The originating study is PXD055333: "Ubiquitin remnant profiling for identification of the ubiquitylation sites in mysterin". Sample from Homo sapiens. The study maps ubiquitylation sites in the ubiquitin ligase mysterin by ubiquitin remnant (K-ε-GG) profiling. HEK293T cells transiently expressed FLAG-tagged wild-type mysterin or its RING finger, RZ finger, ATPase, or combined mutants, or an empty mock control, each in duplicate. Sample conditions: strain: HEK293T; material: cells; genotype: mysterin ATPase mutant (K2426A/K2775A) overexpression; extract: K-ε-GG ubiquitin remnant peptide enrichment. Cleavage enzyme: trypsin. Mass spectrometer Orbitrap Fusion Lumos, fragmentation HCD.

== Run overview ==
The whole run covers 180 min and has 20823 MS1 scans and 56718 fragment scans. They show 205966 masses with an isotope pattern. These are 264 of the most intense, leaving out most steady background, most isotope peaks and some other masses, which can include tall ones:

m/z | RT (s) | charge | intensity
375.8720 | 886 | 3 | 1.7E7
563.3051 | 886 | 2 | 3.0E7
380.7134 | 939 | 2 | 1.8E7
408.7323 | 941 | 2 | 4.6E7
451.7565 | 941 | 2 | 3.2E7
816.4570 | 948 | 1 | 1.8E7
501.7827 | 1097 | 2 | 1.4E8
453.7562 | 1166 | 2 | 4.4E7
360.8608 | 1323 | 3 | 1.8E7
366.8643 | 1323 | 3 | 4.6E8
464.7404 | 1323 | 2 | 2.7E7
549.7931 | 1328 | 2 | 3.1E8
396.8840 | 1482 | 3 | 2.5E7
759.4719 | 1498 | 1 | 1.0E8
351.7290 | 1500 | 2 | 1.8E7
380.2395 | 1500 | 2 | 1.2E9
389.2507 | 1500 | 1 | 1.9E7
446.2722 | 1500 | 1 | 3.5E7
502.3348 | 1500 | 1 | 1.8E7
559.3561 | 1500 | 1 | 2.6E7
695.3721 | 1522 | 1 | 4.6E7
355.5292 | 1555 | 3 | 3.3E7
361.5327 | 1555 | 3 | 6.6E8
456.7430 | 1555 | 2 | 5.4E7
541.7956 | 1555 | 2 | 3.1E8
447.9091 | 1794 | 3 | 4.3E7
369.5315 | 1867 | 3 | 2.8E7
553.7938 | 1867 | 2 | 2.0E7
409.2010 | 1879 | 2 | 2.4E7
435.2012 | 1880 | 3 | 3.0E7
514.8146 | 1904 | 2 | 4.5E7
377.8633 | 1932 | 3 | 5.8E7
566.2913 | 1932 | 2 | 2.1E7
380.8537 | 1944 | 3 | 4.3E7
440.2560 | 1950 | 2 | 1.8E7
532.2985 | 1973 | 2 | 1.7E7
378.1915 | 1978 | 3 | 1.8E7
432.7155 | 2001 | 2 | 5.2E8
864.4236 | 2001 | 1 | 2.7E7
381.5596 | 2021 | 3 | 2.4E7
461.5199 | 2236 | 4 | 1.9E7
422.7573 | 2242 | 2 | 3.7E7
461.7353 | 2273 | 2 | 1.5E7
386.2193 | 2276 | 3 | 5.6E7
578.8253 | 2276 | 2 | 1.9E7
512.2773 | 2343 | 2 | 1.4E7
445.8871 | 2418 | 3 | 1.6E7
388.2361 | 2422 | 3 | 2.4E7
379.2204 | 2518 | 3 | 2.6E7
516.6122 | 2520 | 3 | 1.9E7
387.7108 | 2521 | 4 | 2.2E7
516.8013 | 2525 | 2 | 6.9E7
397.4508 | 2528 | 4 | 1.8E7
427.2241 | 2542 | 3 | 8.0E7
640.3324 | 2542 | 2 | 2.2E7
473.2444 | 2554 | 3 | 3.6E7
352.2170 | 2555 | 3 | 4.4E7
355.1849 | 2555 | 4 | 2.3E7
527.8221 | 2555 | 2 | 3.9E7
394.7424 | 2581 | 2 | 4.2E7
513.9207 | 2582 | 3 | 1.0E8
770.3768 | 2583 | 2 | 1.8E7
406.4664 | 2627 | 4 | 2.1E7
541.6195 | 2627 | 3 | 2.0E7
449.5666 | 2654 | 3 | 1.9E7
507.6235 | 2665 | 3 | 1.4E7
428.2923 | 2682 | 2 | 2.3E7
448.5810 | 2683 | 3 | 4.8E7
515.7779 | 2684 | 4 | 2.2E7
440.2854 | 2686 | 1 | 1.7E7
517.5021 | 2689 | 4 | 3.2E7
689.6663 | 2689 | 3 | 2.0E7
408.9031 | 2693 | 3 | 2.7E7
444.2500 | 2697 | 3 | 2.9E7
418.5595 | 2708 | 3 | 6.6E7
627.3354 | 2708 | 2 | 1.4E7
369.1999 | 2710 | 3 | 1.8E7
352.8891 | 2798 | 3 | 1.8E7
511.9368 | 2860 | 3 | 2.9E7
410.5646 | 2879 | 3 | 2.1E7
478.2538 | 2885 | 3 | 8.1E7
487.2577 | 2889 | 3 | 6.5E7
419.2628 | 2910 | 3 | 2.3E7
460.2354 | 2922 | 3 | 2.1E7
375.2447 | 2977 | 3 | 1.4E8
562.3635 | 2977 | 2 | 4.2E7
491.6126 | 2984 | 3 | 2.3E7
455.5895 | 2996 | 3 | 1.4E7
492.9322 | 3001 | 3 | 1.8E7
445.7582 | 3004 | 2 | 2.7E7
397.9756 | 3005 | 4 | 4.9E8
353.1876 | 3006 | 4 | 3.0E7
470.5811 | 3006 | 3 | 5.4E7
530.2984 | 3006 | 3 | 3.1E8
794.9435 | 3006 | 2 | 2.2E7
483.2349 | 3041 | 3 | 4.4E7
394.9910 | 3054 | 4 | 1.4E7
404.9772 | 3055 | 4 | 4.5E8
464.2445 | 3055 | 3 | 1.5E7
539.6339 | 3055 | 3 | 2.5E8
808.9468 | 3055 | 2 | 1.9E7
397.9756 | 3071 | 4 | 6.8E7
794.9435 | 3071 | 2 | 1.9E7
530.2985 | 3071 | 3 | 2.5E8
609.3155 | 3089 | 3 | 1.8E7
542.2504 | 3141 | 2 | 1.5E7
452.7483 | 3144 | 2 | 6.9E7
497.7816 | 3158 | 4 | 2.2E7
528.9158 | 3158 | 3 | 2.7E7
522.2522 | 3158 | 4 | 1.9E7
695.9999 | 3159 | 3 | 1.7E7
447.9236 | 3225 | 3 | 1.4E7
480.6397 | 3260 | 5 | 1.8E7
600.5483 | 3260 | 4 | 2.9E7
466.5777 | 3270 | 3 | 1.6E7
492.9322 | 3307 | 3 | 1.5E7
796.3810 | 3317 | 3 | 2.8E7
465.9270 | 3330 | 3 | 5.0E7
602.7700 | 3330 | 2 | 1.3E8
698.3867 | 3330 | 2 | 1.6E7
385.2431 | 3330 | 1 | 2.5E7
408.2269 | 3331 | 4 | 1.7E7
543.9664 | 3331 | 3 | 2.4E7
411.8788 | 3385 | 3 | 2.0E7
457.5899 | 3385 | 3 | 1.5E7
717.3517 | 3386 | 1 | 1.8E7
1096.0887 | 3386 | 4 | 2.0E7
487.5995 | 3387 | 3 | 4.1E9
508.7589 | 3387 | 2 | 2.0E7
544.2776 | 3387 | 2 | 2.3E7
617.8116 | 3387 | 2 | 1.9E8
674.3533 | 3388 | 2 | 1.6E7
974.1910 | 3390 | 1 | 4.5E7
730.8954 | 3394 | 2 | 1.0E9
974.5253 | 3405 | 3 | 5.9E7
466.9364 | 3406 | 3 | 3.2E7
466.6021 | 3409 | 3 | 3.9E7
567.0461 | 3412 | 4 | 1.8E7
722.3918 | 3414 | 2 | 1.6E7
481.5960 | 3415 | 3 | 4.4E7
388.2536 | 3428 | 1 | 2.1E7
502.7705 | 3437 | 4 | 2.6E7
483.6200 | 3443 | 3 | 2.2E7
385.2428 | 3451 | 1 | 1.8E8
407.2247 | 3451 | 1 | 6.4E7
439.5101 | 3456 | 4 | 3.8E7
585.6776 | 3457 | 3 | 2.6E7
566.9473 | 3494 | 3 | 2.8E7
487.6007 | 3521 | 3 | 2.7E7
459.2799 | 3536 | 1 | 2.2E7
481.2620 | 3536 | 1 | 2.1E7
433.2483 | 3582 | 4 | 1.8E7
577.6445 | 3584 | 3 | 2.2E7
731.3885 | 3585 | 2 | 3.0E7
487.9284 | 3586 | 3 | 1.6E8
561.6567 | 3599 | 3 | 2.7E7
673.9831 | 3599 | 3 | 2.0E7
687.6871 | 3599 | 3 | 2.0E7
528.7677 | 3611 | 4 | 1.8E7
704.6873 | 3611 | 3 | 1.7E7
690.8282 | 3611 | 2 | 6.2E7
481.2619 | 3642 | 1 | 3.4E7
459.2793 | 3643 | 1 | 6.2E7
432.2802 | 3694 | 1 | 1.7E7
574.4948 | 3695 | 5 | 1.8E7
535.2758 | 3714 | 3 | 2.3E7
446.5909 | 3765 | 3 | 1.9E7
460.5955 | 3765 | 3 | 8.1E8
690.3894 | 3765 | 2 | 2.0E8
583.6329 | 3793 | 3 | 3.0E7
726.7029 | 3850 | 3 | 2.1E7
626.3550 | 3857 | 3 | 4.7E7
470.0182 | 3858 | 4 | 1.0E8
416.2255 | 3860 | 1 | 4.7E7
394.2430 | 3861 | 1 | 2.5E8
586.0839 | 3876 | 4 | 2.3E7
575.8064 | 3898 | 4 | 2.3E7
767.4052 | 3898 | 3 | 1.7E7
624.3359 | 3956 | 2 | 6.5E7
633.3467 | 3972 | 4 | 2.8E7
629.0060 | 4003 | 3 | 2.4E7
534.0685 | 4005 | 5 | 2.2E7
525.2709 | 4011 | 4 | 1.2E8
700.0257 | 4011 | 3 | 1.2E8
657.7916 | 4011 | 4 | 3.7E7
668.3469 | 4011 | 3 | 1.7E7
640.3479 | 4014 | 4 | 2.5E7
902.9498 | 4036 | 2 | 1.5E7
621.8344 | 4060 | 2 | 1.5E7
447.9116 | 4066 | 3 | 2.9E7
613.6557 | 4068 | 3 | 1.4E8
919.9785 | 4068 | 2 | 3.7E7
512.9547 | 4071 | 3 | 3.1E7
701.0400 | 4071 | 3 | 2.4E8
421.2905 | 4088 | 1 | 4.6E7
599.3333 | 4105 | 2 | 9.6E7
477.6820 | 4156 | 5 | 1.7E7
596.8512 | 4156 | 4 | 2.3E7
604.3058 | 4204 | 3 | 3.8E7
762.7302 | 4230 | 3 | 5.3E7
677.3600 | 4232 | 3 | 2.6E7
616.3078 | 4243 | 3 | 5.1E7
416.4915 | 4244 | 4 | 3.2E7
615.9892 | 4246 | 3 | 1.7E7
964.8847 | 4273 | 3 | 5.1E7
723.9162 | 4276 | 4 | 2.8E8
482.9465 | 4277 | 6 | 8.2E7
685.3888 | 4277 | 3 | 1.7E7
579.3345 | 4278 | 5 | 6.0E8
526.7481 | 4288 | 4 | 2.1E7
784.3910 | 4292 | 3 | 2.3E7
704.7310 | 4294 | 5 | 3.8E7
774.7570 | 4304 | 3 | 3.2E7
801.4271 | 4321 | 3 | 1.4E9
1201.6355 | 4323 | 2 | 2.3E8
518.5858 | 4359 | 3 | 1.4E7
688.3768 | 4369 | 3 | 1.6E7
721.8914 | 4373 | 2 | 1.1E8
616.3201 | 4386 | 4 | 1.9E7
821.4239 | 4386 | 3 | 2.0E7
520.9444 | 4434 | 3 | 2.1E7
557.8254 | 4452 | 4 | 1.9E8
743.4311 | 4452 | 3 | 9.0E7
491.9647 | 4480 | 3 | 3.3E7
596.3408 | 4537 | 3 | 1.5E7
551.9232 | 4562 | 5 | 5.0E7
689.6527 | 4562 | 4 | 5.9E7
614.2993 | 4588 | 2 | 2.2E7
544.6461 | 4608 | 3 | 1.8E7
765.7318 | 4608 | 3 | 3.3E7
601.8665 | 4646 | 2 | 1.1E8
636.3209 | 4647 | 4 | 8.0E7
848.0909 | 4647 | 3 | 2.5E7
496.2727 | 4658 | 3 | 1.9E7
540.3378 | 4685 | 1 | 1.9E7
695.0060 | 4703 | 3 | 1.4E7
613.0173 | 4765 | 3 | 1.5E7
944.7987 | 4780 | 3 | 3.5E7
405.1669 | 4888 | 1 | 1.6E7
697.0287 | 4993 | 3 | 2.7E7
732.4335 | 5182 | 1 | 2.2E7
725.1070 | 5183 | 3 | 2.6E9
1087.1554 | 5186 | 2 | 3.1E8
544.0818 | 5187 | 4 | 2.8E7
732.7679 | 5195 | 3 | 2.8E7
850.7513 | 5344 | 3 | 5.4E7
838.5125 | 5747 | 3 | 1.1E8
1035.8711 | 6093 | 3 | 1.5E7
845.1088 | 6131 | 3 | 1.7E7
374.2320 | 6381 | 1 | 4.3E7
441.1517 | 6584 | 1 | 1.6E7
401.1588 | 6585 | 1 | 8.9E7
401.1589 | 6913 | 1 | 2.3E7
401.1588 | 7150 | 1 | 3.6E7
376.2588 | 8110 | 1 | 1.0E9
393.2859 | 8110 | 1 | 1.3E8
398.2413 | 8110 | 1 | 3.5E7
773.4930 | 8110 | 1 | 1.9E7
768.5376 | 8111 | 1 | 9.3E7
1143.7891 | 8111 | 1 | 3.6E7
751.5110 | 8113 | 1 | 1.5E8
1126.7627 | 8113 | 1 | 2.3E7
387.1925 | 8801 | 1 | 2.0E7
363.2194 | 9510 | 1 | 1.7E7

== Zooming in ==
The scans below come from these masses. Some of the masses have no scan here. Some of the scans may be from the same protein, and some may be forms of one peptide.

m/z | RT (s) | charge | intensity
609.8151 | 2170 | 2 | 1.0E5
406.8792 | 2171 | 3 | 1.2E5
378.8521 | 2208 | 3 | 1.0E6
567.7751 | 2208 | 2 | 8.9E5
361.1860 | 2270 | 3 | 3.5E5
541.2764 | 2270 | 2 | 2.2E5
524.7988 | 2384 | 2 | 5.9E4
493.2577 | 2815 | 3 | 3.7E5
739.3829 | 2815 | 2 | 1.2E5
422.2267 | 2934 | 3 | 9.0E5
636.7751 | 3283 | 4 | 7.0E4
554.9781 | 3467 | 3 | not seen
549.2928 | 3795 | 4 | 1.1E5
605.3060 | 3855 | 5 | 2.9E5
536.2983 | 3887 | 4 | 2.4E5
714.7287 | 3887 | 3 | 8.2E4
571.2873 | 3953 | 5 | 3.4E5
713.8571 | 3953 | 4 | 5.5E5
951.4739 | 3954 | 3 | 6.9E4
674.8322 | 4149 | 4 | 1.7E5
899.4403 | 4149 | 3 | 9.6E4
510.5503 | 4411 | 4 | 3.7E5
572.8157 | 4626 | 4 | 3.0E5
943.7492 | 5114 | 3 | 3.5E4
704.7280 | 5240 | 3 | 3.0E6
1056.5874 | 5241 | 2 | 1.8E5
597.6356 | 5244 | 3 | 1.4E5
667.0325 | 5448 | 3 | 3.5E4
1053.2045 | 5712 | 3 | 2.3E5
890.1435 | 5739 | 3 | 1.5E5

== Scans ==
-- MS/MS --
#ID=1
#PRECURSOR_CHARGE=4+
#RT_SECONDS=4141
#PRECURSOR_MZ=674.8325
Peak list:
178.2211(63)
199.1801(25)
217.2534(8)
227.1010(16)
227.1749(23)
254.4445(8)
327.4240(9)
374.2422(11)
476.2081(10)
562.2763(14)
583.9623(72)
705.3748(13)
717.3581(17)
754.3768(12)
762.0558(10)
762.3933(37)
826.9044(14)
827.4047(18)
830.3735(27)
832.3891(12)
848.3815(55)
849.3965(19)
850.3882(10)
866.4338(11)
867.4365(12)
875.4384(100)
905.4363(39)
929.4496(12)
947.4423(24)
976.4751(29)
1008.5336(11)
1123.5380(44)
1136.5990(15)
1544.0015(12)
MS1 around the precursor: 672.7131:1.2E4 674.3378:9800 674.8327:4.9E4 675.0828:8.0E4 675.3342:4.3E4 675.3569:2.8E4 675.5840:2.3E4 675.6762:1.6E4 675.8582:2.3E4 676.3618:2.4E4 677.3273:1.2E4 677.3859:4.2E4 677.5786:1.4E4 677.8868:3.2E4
Fragment matches: [(1008.5336, "y8"), (1136.5990, "y9"), (705.3748, "y12^2"), (762.3933, "y13^2"), (826.9044, "y14^2"), (875.4384, "y15^2"), (583.9623, "y15^3"), (848.3815, "b6"), (947.4423, "b7"), (866.4338, "y15-H2O^2"), (830.3735, "b6-H2O"), (929.4496, "b7-H2O"), (827.4047, "y14^2+i")]
Best match: EK[+114.0429]EEFAVPENSSVQQFKEEISK, very likely
Source protein: Ubiquilin-1 (UBQLN1, Q9UMX0)

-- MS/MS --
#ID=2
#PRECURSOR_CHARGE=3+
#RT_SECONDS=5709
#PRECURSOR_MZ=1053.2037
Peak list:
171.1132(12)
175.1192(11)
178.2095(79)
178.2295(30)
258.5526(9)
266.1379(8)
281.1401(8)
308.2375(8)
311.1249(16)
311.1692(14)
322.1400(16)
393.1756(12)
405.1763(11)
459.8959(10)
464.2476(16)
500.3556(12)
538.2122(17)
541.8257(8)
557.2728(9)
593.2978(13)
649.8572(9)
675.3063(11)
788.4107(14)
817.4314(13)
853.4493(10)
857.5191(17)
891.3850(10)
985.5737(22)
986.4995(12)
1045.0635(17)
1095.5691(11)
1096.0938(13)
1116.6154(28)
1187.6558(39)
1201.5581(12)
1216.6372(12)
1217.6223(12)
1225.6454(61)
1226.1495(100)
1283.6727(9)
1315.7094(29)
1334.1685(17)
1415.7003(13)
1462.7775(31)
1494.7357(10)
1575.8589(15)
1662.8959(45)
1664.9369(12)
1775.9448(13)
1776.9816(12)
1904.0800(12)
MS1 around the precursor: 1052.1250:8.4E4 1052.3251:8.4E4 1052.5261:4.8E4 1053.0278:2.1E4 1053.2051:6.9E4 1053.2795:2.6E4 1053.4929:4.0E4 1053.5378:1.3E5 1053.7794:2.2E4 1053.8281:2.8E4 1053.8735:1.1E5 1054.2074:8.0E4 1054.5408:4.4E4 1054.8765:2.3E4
Fragment matches: [(175.1192, "y1"), (500.3556, "y4"), (857.5191, "y6"), (985.5737, "y7"), (1116.6154, "y8"), (1187.6558, "y9"), (1315.7094, "y10"), (1462.7775, "y11"), (1575.8589, "y12"), (1662.8959, "y13"), (1045.0635, "y17^2"), (1095.5691, "y18^2"), (1225.6454, "y20^2"), (171.1132, "b2"), (593.2978, "b6"), (649.8572, "y10-NH3^2"), (1216.6372, "y20-H2O^2"), (311.1692, "b4-H2O"), (322.1400, "internal-TGY"), (675.3063, "internal-PYTGQQ"), (1226.1495, "y20^2+i")]
Best match: AVTGYTDPYTGQQISLFQAMQK[+114.0429]DLIVR, near certain
Source protein: Epiplakin (EPPK1, P58107)

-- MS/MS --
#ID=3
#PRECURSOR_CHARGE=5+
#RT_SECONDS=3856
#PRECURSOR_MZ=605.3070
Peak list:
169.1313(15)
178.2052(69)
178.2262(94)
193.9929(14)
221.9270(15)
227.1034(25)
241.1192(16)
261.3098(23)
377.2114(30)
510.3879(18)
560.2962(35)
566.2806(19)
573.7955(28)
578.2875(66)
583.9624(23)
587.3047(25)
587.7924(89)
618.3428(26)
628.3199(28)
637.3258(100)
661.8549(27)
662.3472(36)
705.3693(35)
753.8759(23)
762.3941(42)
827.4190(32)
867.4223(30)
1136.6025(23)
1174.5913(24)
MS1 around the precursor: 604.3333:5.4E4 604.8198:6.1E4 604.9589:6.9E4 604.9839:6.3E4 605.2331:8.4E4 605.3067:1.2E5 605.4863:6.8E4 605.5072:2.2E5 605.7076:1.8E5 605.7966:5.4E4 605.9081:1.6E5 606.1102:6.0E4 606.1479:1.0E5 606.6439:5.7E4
Compared with scan 1, the neutral mass is about 326.20 Da heavier. The peaks in common include scan 1's y9, y12^2, y13^2 and y15^3. Shifted by that mass: that scan's b6 to 1174.5913 (b9 here).
Fragment matches: [(1136.6025, "y9"), (618.3428, "y10^2"), (661.8549, "y11^2"), (705.3693, "y12^2"), (762.3941, "y13^2"), (583.9624, "y15^3"), (827.4190, "b6"), (1174.5913, "b9"), (587.7924, "b9^2"), (637.3258, "b10^2"), (587.3047, "y5-H2O"), (560.2962, "y9-NH3^2"), (753.8759, "y13-NH3^2"), (628.3199, "b10-H2O^2"), (227.1034, "internal-PE")]
Best match: TPKEK[+114.0429]EEFAVPENSSVQQFKEEISK, toss-up or TPK[+114.0429]EKEEFAVPENSSVQQFKEEISK, long shot
Source protein: Ubiquilin-1 (UBQLN1, Q9UMX0)

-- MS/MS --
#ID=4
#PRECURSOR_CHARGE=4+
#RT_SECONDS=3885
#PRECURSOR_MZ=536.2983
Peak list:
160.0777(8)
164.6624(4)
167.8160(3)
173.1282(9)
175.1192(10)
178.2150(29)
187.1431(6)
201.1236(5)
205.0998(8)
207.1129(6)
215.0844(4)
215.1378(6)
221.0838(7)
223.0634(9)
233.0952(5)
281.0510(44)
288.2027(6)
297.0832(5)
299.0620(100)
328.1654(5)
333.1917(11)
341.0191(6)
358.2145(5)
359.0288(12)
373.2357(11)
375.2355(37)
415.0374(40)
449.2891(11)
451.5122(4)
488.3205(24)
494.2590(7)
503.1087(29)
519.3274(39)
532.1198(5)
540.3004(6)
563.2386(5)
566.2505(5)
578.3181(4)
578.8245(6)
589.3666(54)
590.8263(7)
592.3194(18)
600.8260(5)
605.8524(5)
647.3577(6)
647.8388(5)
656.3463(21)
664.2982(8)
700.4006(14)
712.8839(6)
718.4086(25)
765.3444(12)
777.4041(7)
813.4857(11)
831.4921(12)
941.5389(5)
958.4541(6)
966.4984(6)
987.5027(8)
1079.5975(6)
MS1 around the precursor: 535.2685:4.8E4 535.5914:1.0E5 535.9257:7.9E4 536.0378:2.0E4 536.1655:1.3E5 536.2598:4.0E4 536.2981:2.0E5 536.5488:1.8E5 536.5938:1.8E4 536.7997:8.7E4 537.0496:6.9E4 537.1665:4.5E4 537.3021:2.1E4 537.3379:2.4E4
Fragment matches: [(175.1192, "y1"), (288.2027, "y2"), (375.2355, "y3"), (488.3205, "y4"), (589.3666, "y5"), (718.4086, "y6"), (831.4921, "y7"), (233.0952, "b2"), (987.5027, "b7"), (494.2590, "b7^2"), (592.3194, "b9^2"), (656.3463, "b10^2"), (712.8839, "b11^2"), (777.4041, "b12^2"), (700.4006, "y6-H2O"), (813.4857, "y7-H2O"), (941.5389, "y8-H2O"), (215.0844, "b2-H2O"), (328.1654, "b3-H2O"), (647.8388, "b10-NH3^2"), (205.0998, "a2")]
Best match: MTLK[+114.0429]NREPVQLETLSIR, near certain
Source protein: Small nuclear ribonucleoprotein Sm D1 (SNRPD1, P62314)

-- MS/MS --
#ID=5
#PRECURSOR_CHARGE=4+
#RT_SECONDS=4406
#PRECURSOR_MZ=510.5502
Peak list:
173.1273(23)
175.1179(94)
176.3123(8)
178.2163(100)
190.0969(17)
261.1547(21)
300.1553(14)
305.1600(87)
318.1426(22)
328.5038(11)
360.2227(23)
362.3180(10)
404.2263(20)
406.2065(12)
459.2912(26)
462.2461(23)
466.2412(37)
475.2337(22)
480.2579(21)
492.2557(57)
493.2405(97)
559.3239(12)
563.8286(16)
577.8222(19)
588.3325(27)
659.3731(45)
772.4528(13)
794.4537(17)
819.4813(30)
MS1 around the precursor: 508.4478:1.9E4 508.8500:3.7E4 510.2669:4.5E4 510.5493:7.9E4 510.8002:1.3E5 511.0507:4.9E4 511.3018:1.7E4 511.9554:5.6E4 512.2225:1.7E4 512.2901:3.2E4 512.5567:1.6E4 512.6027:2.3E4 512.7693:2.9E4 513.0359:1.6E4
Fragment matches: [(261.1547, "y2"), (360.2227, "y3"), (459.2912, "y4"), (588.3325, "y5"), (659.3731, "y6"), (772.4528, "y7"), (577.8222, "b9^2")]
Best match: LKDAIEEK[+114.0429]IIIAEVVNK, toss-up or LK[+114.0429]DAIEEKIIIAEVVNK, long shot
Source protein: Unconventional myosin-Ib (MYO1B, O43795)

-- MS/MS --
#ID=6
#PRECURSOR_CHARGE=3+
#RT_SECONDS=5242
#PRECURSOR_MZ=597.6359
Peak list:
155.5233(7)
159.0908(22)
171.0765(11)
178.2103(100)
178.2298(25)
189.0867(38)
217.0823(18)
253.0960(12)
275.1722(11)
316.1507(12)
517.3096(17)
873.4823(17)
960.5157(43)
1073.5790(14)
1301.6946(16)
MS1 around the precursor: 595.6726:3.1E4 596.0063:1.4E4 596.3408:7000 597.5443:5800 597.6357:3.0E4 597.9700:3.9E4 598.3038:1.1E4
Fragment matches: [(275.1722, "y3"), (517.3096, "y4"), (873.4823, "y7"), (960.5157, "y8"), (1301.6946, "y11"), (217.0823, "b2"), (189.0867, "a2"), (316.1507, "internal-SDL"), (159.0908, "immonium W")]
Best match: SEWSDLLSDLQK[+114.0429]AGK, near certain
Source protein: ATP-dependent 6-phosphofructokinase, muscle type (PFKM, P08237)

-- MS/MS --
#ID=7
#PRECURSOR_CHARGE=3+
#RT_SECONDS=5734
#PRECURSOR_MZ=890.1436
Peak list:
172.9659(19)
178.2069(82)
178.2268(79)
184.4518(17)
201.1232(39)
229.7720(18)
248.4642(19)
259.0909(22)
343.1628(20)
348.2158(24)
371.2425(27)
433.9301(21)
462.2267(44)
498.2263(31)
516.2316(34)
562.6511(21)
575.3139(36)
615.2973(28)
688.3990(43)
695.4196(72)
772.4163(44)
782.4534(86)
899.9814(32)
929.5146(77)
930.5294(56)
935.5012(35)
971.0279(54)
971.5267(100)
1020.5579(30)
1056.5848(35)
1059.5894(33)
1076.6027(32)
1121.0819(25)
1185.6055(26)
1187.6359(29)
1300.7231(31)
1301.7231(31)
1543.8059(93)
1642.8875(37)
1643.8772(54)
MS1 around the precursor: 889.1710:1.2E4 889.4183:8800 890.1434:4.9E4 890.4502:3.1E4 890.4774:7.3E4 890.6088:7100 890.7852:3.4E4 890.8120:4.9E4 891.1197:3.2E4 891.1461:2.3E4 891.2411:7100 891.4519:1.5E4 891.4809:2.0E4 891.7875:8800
Fragment matches: [(462.2267, "y4"), (575.3139, "y5"), (688.3990, "y6"), (930.5294, "y7"), (1059.5894, "y8"), (1187.6359, "y9"), (1300.7231, "y10"), (1543.8059, "y13"), (772.4163, "y13^2"), (1642.8875, "y14"), (899.9814, "y16^2"), (935.5012, "y17^2"), (971.0279, "y18^2"), (1020.5579, "y19^2"), (201.1232, "b2"), (343.1628, "internal-VGGE"), (971.5267, "y18^2+i"), (1301.7231, "y10+i"), (1643.8772, "y14+i")]
Best match: LSVEEAVAAGVVGGEIQEK[+114.0429]LLSAER, near certain
Source protein: Epiplakin (EPPK1, P58107)

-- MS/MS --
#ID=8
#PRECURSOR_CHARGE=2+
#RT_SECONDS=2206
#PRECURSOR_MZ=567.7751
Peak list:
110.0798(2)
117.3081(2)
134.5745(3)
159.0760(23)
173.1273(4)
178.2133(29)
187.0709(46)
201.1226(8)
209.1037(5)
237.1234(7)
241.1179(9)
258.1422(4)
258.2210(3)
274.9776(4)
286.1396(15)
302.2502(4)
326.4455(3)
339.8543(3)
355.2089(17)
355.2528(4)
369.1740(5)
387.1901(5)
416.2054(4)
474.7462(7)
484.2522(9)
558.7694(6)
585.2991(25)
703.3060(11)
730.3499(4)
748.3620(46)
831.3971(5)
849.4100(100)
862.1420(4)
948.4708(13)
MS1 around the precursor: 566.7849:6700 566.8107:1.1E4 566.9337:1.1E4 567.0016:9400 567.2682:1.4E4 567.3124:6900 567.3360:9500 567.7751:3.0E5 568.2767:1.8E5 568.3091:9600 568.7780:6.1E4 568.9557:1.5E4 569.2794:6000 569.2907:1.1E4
Fragment matches: [(355.2089, "y3"), (484.2522, "y4"), (585.2991, "y5"), (748.3620, "y6"), (849.4100, "y7"), (948.4708, "y8"), (474.7462, "y8^2"), (187.0709, "b2"), (286.1396, "b3"), (387.1901, "b4"), (201.1226, "y2-NH3"), (730.3499, "y6-H2O"), (831.3971, "y7-H2O"), (416.2054, "y7-H2O^2"), (369.1740, "b4-H2O"), (159.0760, "a2"), (258.1422, "a3"), (558.7694, "precursor-H2O^2"), (209.1037, "internal-HA")]
Best match: DAVTYTEHAK, near certain
Source protein: Histone H4 (H4C1, P62805)

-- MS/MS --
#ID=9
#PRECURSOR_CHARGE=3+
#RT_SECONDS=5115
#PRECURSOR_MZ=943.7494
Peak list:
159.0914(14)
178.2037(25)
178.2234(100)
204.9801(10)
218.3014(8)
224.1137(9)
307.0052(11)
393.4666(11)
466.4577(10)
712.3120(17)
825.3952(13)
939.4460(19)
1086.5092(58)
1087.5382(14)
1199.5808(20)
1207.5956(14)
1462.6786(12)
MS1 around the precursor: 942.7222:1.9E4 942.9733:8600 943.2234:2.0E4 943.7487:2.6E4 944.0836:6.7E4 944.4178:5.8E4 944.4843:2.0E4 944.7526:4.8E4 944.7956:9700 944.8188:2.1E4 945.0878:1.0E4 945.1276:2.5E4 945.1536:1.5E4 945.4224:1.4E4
Fragment matches: [(712.3120, "y6"), (825.3952, "y7"), (939.4460, "y8"), (1086.5092, "y9"), (1199.5808, "y10")]
Best match: NEK[+114.0429]C[+57.0215]NENYTTDFIFNLYSEEGK, toss-up
Source protein: ATP-dependent 6-phosphofructokinase, muscle type (PFKM, P08237), if the peptide is right

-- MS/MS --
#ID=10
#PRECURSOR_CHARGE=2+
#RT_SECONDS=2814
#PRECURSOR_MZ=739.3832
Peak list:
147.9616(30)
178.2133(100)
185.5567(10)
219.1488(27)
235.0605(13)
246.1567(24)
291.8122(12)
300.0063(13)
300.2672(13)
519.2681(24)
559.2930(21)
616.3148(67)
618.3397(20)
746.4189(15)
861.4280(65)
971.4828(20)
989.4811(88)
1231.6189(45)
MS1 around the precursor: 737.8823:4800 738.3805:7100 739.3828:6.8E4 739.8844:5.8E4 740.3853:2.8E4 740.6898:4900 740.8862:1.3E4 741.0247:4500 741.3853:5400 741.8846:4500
Fragment matches: [(246.1567, "y2"), (519.2681, "y4"), (618.3397, "y5"), (861.4280, "y7"), (989.4811, "y8"), (1231.6189, "y9"), (616.3148, "y9^2"), (971.4828, "y8-H2O"), (219.1488, "a2")]
Best match: FVK[+114.0429]QDQVC[+57.0215]IAR, near certain
Source protein: Eukaryotic peptide chain release factor GTP-binding subunit ERF3A (GSPT1, P15170) (or a close relative)

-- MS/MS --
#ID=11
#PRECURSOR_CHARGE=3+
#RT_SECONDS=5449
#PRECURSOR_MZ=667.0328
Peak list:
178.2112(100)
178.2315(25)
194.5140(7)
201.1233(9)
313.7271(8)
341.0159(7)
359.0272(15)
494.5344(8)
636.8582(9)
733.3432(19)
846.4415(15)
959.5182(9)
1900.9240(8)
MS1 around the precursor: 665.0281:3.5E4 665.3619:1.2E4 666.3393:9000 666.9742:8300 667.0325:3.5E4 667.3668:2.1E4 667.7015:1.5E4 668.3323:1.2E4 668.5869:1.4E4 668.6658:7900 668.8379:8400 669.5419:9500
Fragment matches: [(733.3432, "y6"), (846.4415, "y7"), (959.5182, "y8"), (636.8582, "y10^2"), (201.1233, "a2")]
Best match: EVTLGQVAK[+114.0429]LLEAETQR, very likely
Source protein: Epiplakin (EPPK1, P58107)

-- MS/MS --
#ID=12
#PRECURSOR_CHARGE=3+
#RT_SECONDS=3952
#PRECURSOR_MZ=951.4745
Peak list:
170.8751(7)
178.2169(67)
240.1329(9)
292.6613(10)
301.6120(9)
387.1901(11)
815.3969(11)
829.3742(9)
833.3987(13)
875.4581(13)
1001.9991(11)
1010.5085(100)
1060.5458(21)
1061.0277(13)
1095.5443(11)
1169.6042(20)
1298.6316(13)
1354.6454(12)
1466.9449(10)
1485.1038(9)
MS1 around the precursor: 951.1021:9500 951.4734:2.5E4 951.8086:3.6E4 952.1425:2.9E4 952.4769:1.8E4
Fragment matches: [(875.4581, "y6"), (1010.5085, "y16^2"), (1095.5443, "y18^2"), (387.1901, "b3"), (833.3987, "b7"), (1001.9991, "y16-NH3^2"), (240.1329, "b2-H2O"), (815.3969, "b7-H2O")]
Best match: EKEEFAVPENSSVQQFKEEISK[+114.0429]R, toss-up
Source protein: Ubiquilin-1 (UBQLN1, Q9UMX0), if the peptide is right

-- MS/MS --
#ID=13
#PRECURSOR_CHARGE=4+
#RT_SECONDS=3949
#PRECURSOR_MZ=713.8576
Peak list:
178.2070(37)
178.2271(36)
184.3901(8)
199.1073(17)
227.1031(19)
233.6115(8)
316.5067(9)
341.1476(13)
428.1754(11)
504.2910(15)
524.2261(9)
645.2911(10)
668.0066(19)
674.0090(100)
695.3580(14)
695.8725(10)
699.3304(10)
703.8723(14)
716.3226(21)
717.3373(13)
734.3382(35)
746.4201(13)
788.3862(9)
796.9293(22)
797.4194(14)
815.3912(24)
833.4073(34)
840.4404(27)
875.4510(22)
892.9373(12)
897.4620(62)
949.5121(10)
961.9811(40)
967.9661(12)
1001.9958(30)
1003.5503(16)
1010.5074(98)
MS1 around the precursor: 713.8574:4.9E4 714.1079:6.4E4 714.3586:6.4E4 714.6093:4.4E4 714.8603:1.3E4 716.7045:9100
Fragment matches: [(504.2910, "y3"), (746.4201, "y5"), (875.4510, "y6"), (1003.5503, "y7"), (703.8723, "y10^2"), (796.9293, "y12^2"), (840.4404, "y13^2"), (897.4620, "y14^2"), (961.9811, "y15^2"), (1010.5074, "y16^2"), (674.0090, "y16^3"), (734.3382, "b6"), (833.4073, "b7"), (695.3580, "y10-NH3^2"), (1001.9958, "y16-NH3^2"), (645.2911, "b5-H2O"), (716.3226, "b6-H2O"), (815.3912, "b7-H2O"), (199.1073, "internal-PE-CO"), (227.1031, "internal-PE"), (341.1476, "internal-PEN"), (428.1754, "internal-PENS")]
Best match: EKEEFAVPENSSVQQFKEEISK[+114.0429]R, near certain
Source protein: Ubiquilin-1 (UBQLN1, Q9UMX0)

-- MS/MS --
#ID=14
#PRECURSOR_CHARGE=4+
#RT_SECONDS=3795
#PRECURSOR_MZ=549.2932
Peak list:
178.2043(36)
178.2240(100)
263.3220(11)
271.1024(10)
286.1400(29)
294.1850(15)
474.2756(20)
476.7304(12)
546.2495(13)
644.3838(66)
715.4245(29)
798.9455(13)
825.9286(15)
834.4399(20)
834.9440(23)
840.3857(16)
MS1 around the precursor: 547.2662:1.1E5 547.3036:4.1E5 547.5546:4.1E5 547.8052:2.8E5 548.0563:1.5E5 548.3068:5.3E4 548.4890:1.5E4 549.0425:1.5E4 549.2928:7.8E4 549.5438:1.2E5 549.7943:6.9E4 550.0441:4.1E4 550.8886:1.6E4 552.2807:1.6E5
Fragment matches: [(474.2756, "y3"), (294.1850, "y4^2"), (644.3838, "y5"), (715.4245, "y6"), (834.4399, "y16^2"), (286.1400, "b3"), (825.9286, "y16-NH3^2"), (834.9440, "y16^2+i")]
Best match: IGDLQAFQGHGAGNLAGLK[+114.0429]GR, very likely
Source protein: Amino acid transporter heavy chain SLC3A2 (SLC3A2, P08195)

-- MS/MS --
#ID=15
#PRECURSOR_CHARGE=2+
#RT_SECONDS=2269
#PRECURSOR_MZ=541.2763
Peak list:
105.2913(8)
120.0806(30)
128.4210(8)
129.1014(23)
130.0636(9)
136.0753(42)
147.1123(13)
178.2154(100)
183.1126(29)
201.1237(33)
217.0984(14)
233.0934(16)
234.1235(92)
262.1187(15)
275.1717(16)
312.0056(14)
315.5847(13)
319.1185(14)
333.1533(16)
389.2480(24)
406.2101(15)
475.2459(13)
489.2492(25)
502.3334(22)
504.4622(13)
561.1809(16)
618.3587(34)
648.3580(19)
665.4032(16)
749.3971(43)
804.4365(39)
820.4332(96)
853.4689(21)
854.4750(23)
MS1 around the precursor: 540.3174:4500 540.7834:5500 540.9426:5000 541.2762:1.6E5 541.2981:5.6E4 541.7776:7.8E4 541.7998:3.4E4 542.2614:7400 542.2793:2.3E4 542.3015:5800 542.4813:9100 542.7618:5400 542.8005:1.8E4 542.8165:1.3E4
Fragment matches: [(147.1123, "y1"), (275.1717, "y3"), (406.2101, "y4"), (648.3580, "y5"), (749.3971, "y6"), (820.4332, "y7"), (262.1187, "b2"), (333.1533, "b3"), (129.1014, "y1-H2O"), (201.1237, "y2-NH3"), (475.2459, "y8-H2O^2"), (234.1235, "a2"), (120.0806, "immonium F")]
Best match: NFATK[+114.0429]MGAK, near certain
Source protein: ATP-dependent 6-phosphofructokinase, muscle type (PFKM, P08237)

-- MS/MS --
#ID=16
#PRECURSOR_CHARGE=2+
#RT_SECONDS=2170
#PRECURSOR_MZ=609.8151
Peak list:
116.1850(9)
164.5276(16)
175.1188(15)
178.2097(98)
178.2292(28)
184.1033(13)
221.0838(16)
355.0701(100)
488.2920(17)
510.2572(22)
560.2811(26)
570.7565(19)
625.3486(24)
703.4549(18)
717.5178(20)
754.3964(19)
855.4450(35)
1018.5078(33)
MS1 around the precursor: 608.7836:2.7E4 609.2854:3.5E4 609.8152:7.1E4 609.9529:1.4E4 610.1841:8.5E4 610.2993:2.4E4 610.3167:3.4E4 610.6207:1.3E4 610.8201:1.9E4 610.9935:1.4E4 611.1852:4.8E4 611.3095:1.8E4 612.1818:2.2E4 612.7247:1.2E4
Fragment matches: [(175.1188, "y1"), (488.2920, "y3"), (625.3486, "y4"), (754.3964, "y5"), (855.4450, "y6"), (1018.5078, "y7"), (560.2811, "y8^2")]
Best match: VTYTEHAK[+114.0429]R, near certain
Source protein: Histone H4 (H4C1, P62805)

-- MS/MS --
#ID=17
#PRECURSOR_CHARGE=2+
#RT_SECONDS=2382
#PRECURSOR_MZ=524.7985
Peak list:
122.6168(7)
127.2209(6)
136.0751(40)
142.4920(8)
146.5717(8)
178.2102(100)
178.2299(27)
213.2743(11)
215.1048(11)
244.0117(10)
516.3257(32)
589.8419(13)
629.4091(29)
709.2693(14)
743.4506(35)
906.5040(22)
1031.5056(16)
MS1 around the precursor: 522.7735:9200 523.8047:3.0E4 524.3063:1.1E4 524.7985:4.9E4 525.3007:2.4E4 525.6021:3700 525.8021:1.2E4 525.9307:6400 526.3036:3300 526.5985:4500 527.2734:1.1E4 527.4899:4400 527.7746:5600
Fragment matches: [(516.3257, "y3"), (629.4091, "y4"), (743.4506, "y5"), (906.5040, "y6"), (136.0751, "immonium Y")]
Best match: AAYNLVK[+114.0429]R, near certain
Source protein: ATP-dependent 6-phosphofructokinase, muscle type (PFKM, P08237)

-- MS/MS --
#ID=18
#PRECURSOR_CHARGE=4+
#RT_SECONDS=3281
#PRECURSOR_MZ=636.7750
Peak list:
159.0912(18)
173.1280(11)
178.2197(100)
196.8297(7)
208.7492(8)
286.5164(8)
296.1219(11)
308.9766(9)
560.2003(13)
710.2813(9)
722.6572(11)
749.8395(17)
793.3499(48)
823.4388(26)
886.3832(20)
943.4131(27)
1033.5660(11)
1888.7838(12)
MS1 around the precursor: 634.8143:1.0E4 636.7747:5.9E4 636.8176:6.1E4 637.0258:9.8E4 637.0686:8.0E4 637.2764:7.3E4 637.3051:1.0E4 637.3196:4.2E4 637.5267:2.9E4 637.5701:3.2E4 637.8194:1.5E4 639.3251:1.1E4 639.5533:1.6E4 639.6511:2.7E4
Fragment matches: [(749.8395, "y10^2"), (793.3499, "y11^2"), (886.3832, "y12^2"), (943.4131, "y13^2"), (560.2003, "b5"), (159.0912, "immonium W")]
Best match: MDDPTVNWSNERYEEC[+57.0215]K[+114.0429]EK, likely or MDDPTVNWSNERYEEC[+57.0215]KEK[+114.0429], long shot
Source protein: Eukaryotic peptide chain release factor GTP-binding subunit ERF3A (GSPT1, P15170)

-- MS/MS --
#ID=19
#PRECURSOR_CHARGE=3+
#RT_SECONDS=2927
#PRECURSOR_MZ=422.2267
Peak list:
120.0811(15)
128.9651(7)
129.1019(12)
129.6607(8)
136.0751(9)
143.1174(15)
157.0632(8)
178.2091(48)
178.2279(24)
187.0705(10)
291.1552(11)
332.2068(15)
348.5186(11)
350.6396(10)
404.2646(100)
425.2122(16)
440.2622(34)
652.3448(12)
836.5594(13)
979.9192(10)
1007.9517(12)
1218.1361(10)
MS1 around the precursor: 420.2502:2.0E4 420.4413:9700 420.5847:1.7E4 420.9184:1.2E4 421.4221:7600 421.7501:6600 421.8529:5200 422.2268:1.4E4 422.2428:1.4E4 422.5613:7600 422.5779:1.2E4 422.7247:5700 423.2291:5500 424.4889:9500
Fragment matches: [(425.2122, "y3"), (652.3448, "y5"), (187.0705, "b2"), (136.0751, "immonium Y")]
Best match: DALAK[+114.0429]NLYSR, likely or DALAK[+114.0429]NIYSR, long shot
Source protein: Unconventional myosin-Ib (MYO1B, O43795) (or a close relative)

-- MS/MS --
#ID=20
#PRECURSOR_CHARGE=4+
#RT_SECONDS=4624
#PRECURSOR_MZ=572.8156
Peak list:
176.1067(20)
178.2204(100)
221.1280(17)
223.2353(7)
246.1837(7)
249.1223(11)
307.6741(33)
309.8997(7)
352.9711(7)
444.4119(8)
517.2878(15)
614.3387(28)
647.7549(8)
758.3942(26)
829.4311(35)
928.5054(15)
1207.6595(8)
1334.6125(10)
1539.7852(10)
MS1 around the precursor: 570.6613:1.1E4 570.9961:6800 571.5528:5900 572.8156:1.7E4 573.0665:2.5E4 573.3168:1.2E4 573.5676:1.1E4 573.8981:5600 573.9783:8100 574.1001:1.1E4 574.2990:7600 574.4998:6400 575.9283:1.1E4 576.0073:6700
Fragment matches: [(517.2878, "y4"), (614.3387, "y5"), (307.6741, "y5^2"), (758.3942, "y7"), (829.4311, "y8"), (928.5054, "y9"), (249.1223, "b2"), (221.1280, "a2")]
Best match: FTGLSKEELLK[+114.0429]VAGSPGWVR, toss-up or FTGLSK[+114.0429]EELLKVAGSPGWVR, long shot
Source protein: Amino acid transporter heavy chain SLC3A2 (SLC3A2, P08195)

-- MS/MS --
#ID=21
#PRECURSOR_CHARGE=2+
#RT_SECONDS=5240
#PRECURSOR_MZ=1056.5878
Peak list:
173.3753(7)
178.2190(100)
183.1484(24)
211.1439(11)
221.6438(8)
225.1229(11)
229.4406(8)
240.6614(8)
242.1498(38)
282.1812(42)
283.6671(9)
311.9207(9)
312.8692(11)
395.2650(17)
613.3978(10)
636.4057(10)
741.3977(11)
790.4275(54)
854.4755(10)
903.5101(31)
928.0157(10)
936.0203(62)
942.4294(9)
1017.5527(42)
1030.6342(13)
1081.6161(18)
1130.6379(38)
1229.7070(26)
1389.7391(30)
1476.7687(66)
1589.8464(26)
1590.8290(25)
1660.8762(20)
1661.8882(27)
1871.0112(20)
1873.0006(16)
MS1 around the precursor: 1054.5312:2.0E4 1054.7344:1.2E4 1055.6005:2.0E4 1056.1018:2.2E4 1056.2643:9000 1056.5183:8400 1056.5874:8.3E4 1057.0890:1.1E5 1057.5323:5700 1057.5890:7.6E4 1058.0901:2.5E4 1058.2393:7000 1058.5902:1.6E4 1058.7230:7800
Fragment matches: [(790.4275, "y6"), (903.5101, "y7"), (1017.5527, "y8"), (1130.6379, "y9"), (1229.7070, "y10"), (1389.7391, "y11"), (1476.7687, "y12"), (1589.8464, "y13"), (1660.8762, "y14"), (1871.0112, "y16"), (936.0203, "y16^2"), (242.1498, "b2"), (636.4057, "b6"), (225.1229, "b2-NH3"), (183.1484, "internal-PI-CO"), (211.1439, "internal-PI"), (282.1812, "internal-PIA"), (395.2650, "internal-PIAL"), (1661.8882, "y14+i")]
Best match: LQPIALSC[+57.0215]VLNIGAC[+57.0215]K[+114.0429]LK, very likely or LQPIALSC[+57.0215]VLNIGAC[+57.0215]KLK[+114.0429], long shot
Source protein: Peptidyl-prolyl cis-trans isomerase D (PPID, Q08752)

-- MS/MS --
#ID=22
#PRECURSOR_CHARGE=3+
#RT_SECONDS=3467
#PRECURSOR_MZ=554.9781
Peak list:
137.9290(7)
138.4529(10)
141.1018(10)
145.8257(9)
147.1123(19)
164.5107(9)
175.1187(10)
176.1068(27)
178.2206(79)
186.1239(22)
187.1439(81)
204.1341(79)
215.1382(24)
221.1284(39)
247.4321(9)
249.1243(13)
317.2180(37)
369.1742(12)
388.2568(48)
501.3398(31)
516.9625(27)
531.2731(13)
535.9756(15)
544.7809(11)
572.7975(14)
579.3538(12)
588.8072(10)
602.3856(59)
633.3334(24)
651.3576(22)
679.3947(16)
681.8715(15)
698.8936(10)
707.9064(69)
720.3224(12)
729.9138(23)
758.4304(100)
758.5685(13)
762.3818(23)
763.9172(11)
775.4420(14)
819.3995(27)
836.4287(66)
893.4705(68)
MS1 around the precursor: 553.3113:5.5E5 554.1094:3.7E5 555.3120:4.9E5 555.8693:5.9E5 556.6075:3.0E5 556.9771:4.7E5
Fragment matches: [(147.1123, "y1"), (204.1341, "y2"), (317.2180, "y3"), (388.2568, "y4"), (501.3398, "y5"), (602.3856, "y6"), (651.3576, "y11^2"), (707.9064, "y12^2"), (758.4304, "y13^2"), (249.1243, "b2"), (633.3334, "b5"), (762.3818, "b6"), (819.3995, "b7"), (531.2731, "b8^2"), (186.1239, "y2-H2O"), (698.8936, "y12-H2O^2"), (572.7975, "b9-H2O^2"), (221.1284, "a2"), (187.1439, "internal-TL-CO"), (215.1382, "internal-TL")]
Best match: FTLRDEGK[+114.0429]TIAIGK, near certain
Source protein: Eukaryotic peptide chain release factor GTP-binding subunit ERF3A (GSPT1, P15170) (or a close relative)

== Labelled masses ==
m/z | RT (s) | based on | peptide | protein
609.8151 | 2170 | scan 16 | VTYTEHAK[+114.0429]R | H4C1
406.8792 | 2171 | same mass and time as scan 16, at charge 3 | VTYTEHAK[+114.0429]R | H4C1
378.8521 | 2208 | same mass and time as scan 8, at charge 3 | DAVTYTEHAK | H4C1
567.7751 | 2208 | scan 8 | DAVTYTEHAK | H4C1
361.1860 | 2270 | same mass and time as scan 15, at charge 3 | NFATK[+114.0429]MGAK | PFKM
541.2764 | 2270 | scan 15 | NFATK[+114.0429]MGAK | PFKM
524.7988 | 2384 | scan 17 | AAYNLVK[+114.0429]R | PFKM
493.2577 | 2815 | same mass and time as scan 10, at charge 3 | FVK[+114.0429]QDQVC[+57.0215]IAR | GSPT1 (or a close relative)
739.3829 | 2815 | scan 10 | FVK[+114.0429]QDQVC[+57.0215]IAR | GSPT1 (or a close relative)
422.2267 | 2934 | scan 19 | DALAK[+114.0429]NLYSR (I or L uncertain) | MYO1B (or a close relative)
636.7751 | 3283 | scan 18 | MDDPTVNWSNERYEEC[+57.0215]K[+114.0429]EK (site uncertain) | GSPT1
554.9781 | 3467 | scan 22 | FTLRDEGK[+114.0429]TIAIGK | GSPT1 (or a close relative)
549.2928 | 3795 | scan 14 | IGDLQAFQGHGAGNLAGLK[+114.0429]GR | SLC3A2
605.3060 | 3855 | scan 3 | TPKEK[+114.0429]EEFAVPENSSVQQFKEEISK (site uncertain) | UBQLN1
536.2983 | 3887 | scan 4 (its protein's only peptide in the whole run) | MTLK[+114.0429]NREPVQLETLSIR | SNRPD1 (rests on one peptide)
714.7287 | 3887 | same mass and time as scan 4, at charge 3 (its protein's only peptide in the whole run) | MTLK[+114.0429]NREPVQLETLSIR | SNRPD1 (rests on one peptide)
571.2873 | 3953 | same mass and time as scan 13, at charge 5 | EKEEFAVPENSSVQQFKEEISK[+114.0429]R | UBQLN1
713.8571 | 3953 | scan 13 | EKEEFAVPENSSVQQFKEEISK[+114.0429]R | UBQLN1
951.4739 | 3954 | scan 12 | EKEEFAVPENSSVQQFKEEISK[+114.0429]R (uncertain) | UBQLN1, if the peptide is right
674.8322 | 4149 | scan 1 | EK[+114.0429]EEFAVPENSSVQQFKEEISK | UBQLN1
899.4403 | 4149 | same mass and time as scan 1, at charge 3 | EK[+114.0429]EEFAVPENSSVQQFKEEISK | UBQLN1
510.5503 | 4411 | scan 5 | LKDAIEEK[+114.0429]IIIAEVVNK (site uncertain) | MYO1B
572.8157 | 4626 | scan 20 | FTGLSKEELLK[+114.0429]VAGSPGWVR (site uncertain) | SLC3A2
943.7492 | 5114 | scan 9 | NEK[+114.0429]C[+57.0215]NENYTTDFIFNLYSEEGK (uncertain) | PFKM, if the peptide is right
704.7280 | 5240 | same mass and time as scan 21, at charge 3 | LQPIALSC[+57.0215]VLNIGAC[+57.0215]K[+114.0429]LK (site uncertain) | PPID
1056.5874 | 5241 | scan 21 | LQPIALSC[+57.0215]VLNIGAC[+57.0215]K[+114.0429]LK (site uncertain) | PPID
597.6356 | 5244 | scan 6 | SEWSDLLSDLQK[+114.0429]AGK | PFKM
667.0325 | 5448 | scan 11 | EVTLGQVAK[+114.0429]LLEAETQR | EPPK1
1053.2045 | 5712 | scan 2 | AVTGYTDPYTGQQISLFQAMQK[+114.0429]DLIVR | EPPK1
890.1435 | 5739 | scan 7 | LSVEEAVAAGVVGGEIQEK[+114.0429]LLSAER | EPPK1

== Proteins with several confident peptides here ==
- Scans 1, 3 and 13: 3 peptides of Ubiquilin-1 (UBQLN1, Q9UMX0). These scans cover residues 43-68 of its 589 residues. Scan 12 may belong here too.
- Scans 2, 7 and 11: 3 peptides of Epiplakin (EPPK1, P58107). These scans cover residues 858-874, 1648-1674 and 2281-2305 of its 5088 residues.
- Scans 5 and 19: 2 peptides of Unconventional myosin-Ib (MYO1B, O43795). These scans cover residues 350-359 and 979-995 of its 1136 residues. 1 of the peptides could also come from a close relative.
- Scans 6, 15 and 17: 3 peptides of ATP-dependent 6-phosphofructokinase, muscle type (PFKM, P08237). These scans cover residues 101-108, 130-144 and 674-682 of its 780 residues. Scan 9 may belong here too.
- Scans 8 and 16: 2 peptides of Histone H4 (H4C1, P62805). These scans cover residues 69-79 of its 103 residues.
- Scans 10, 18 and 22: 3 peptides of Eukaryotic peptide chain release factor GTP-binding subunit ERF3A (GSPT1, P15170). These scans cover residues 222-240, 446-456 and 477-490 of its 499 residues. 2 of the peptides could also come from a close relative.
- Scans 14 and 20: 2 peptides of Amino acid transporter heavy chain SLC3A2 (SLC3A2, P08195). These scans cover residues 161-180 and 227-247 of its 630 residues.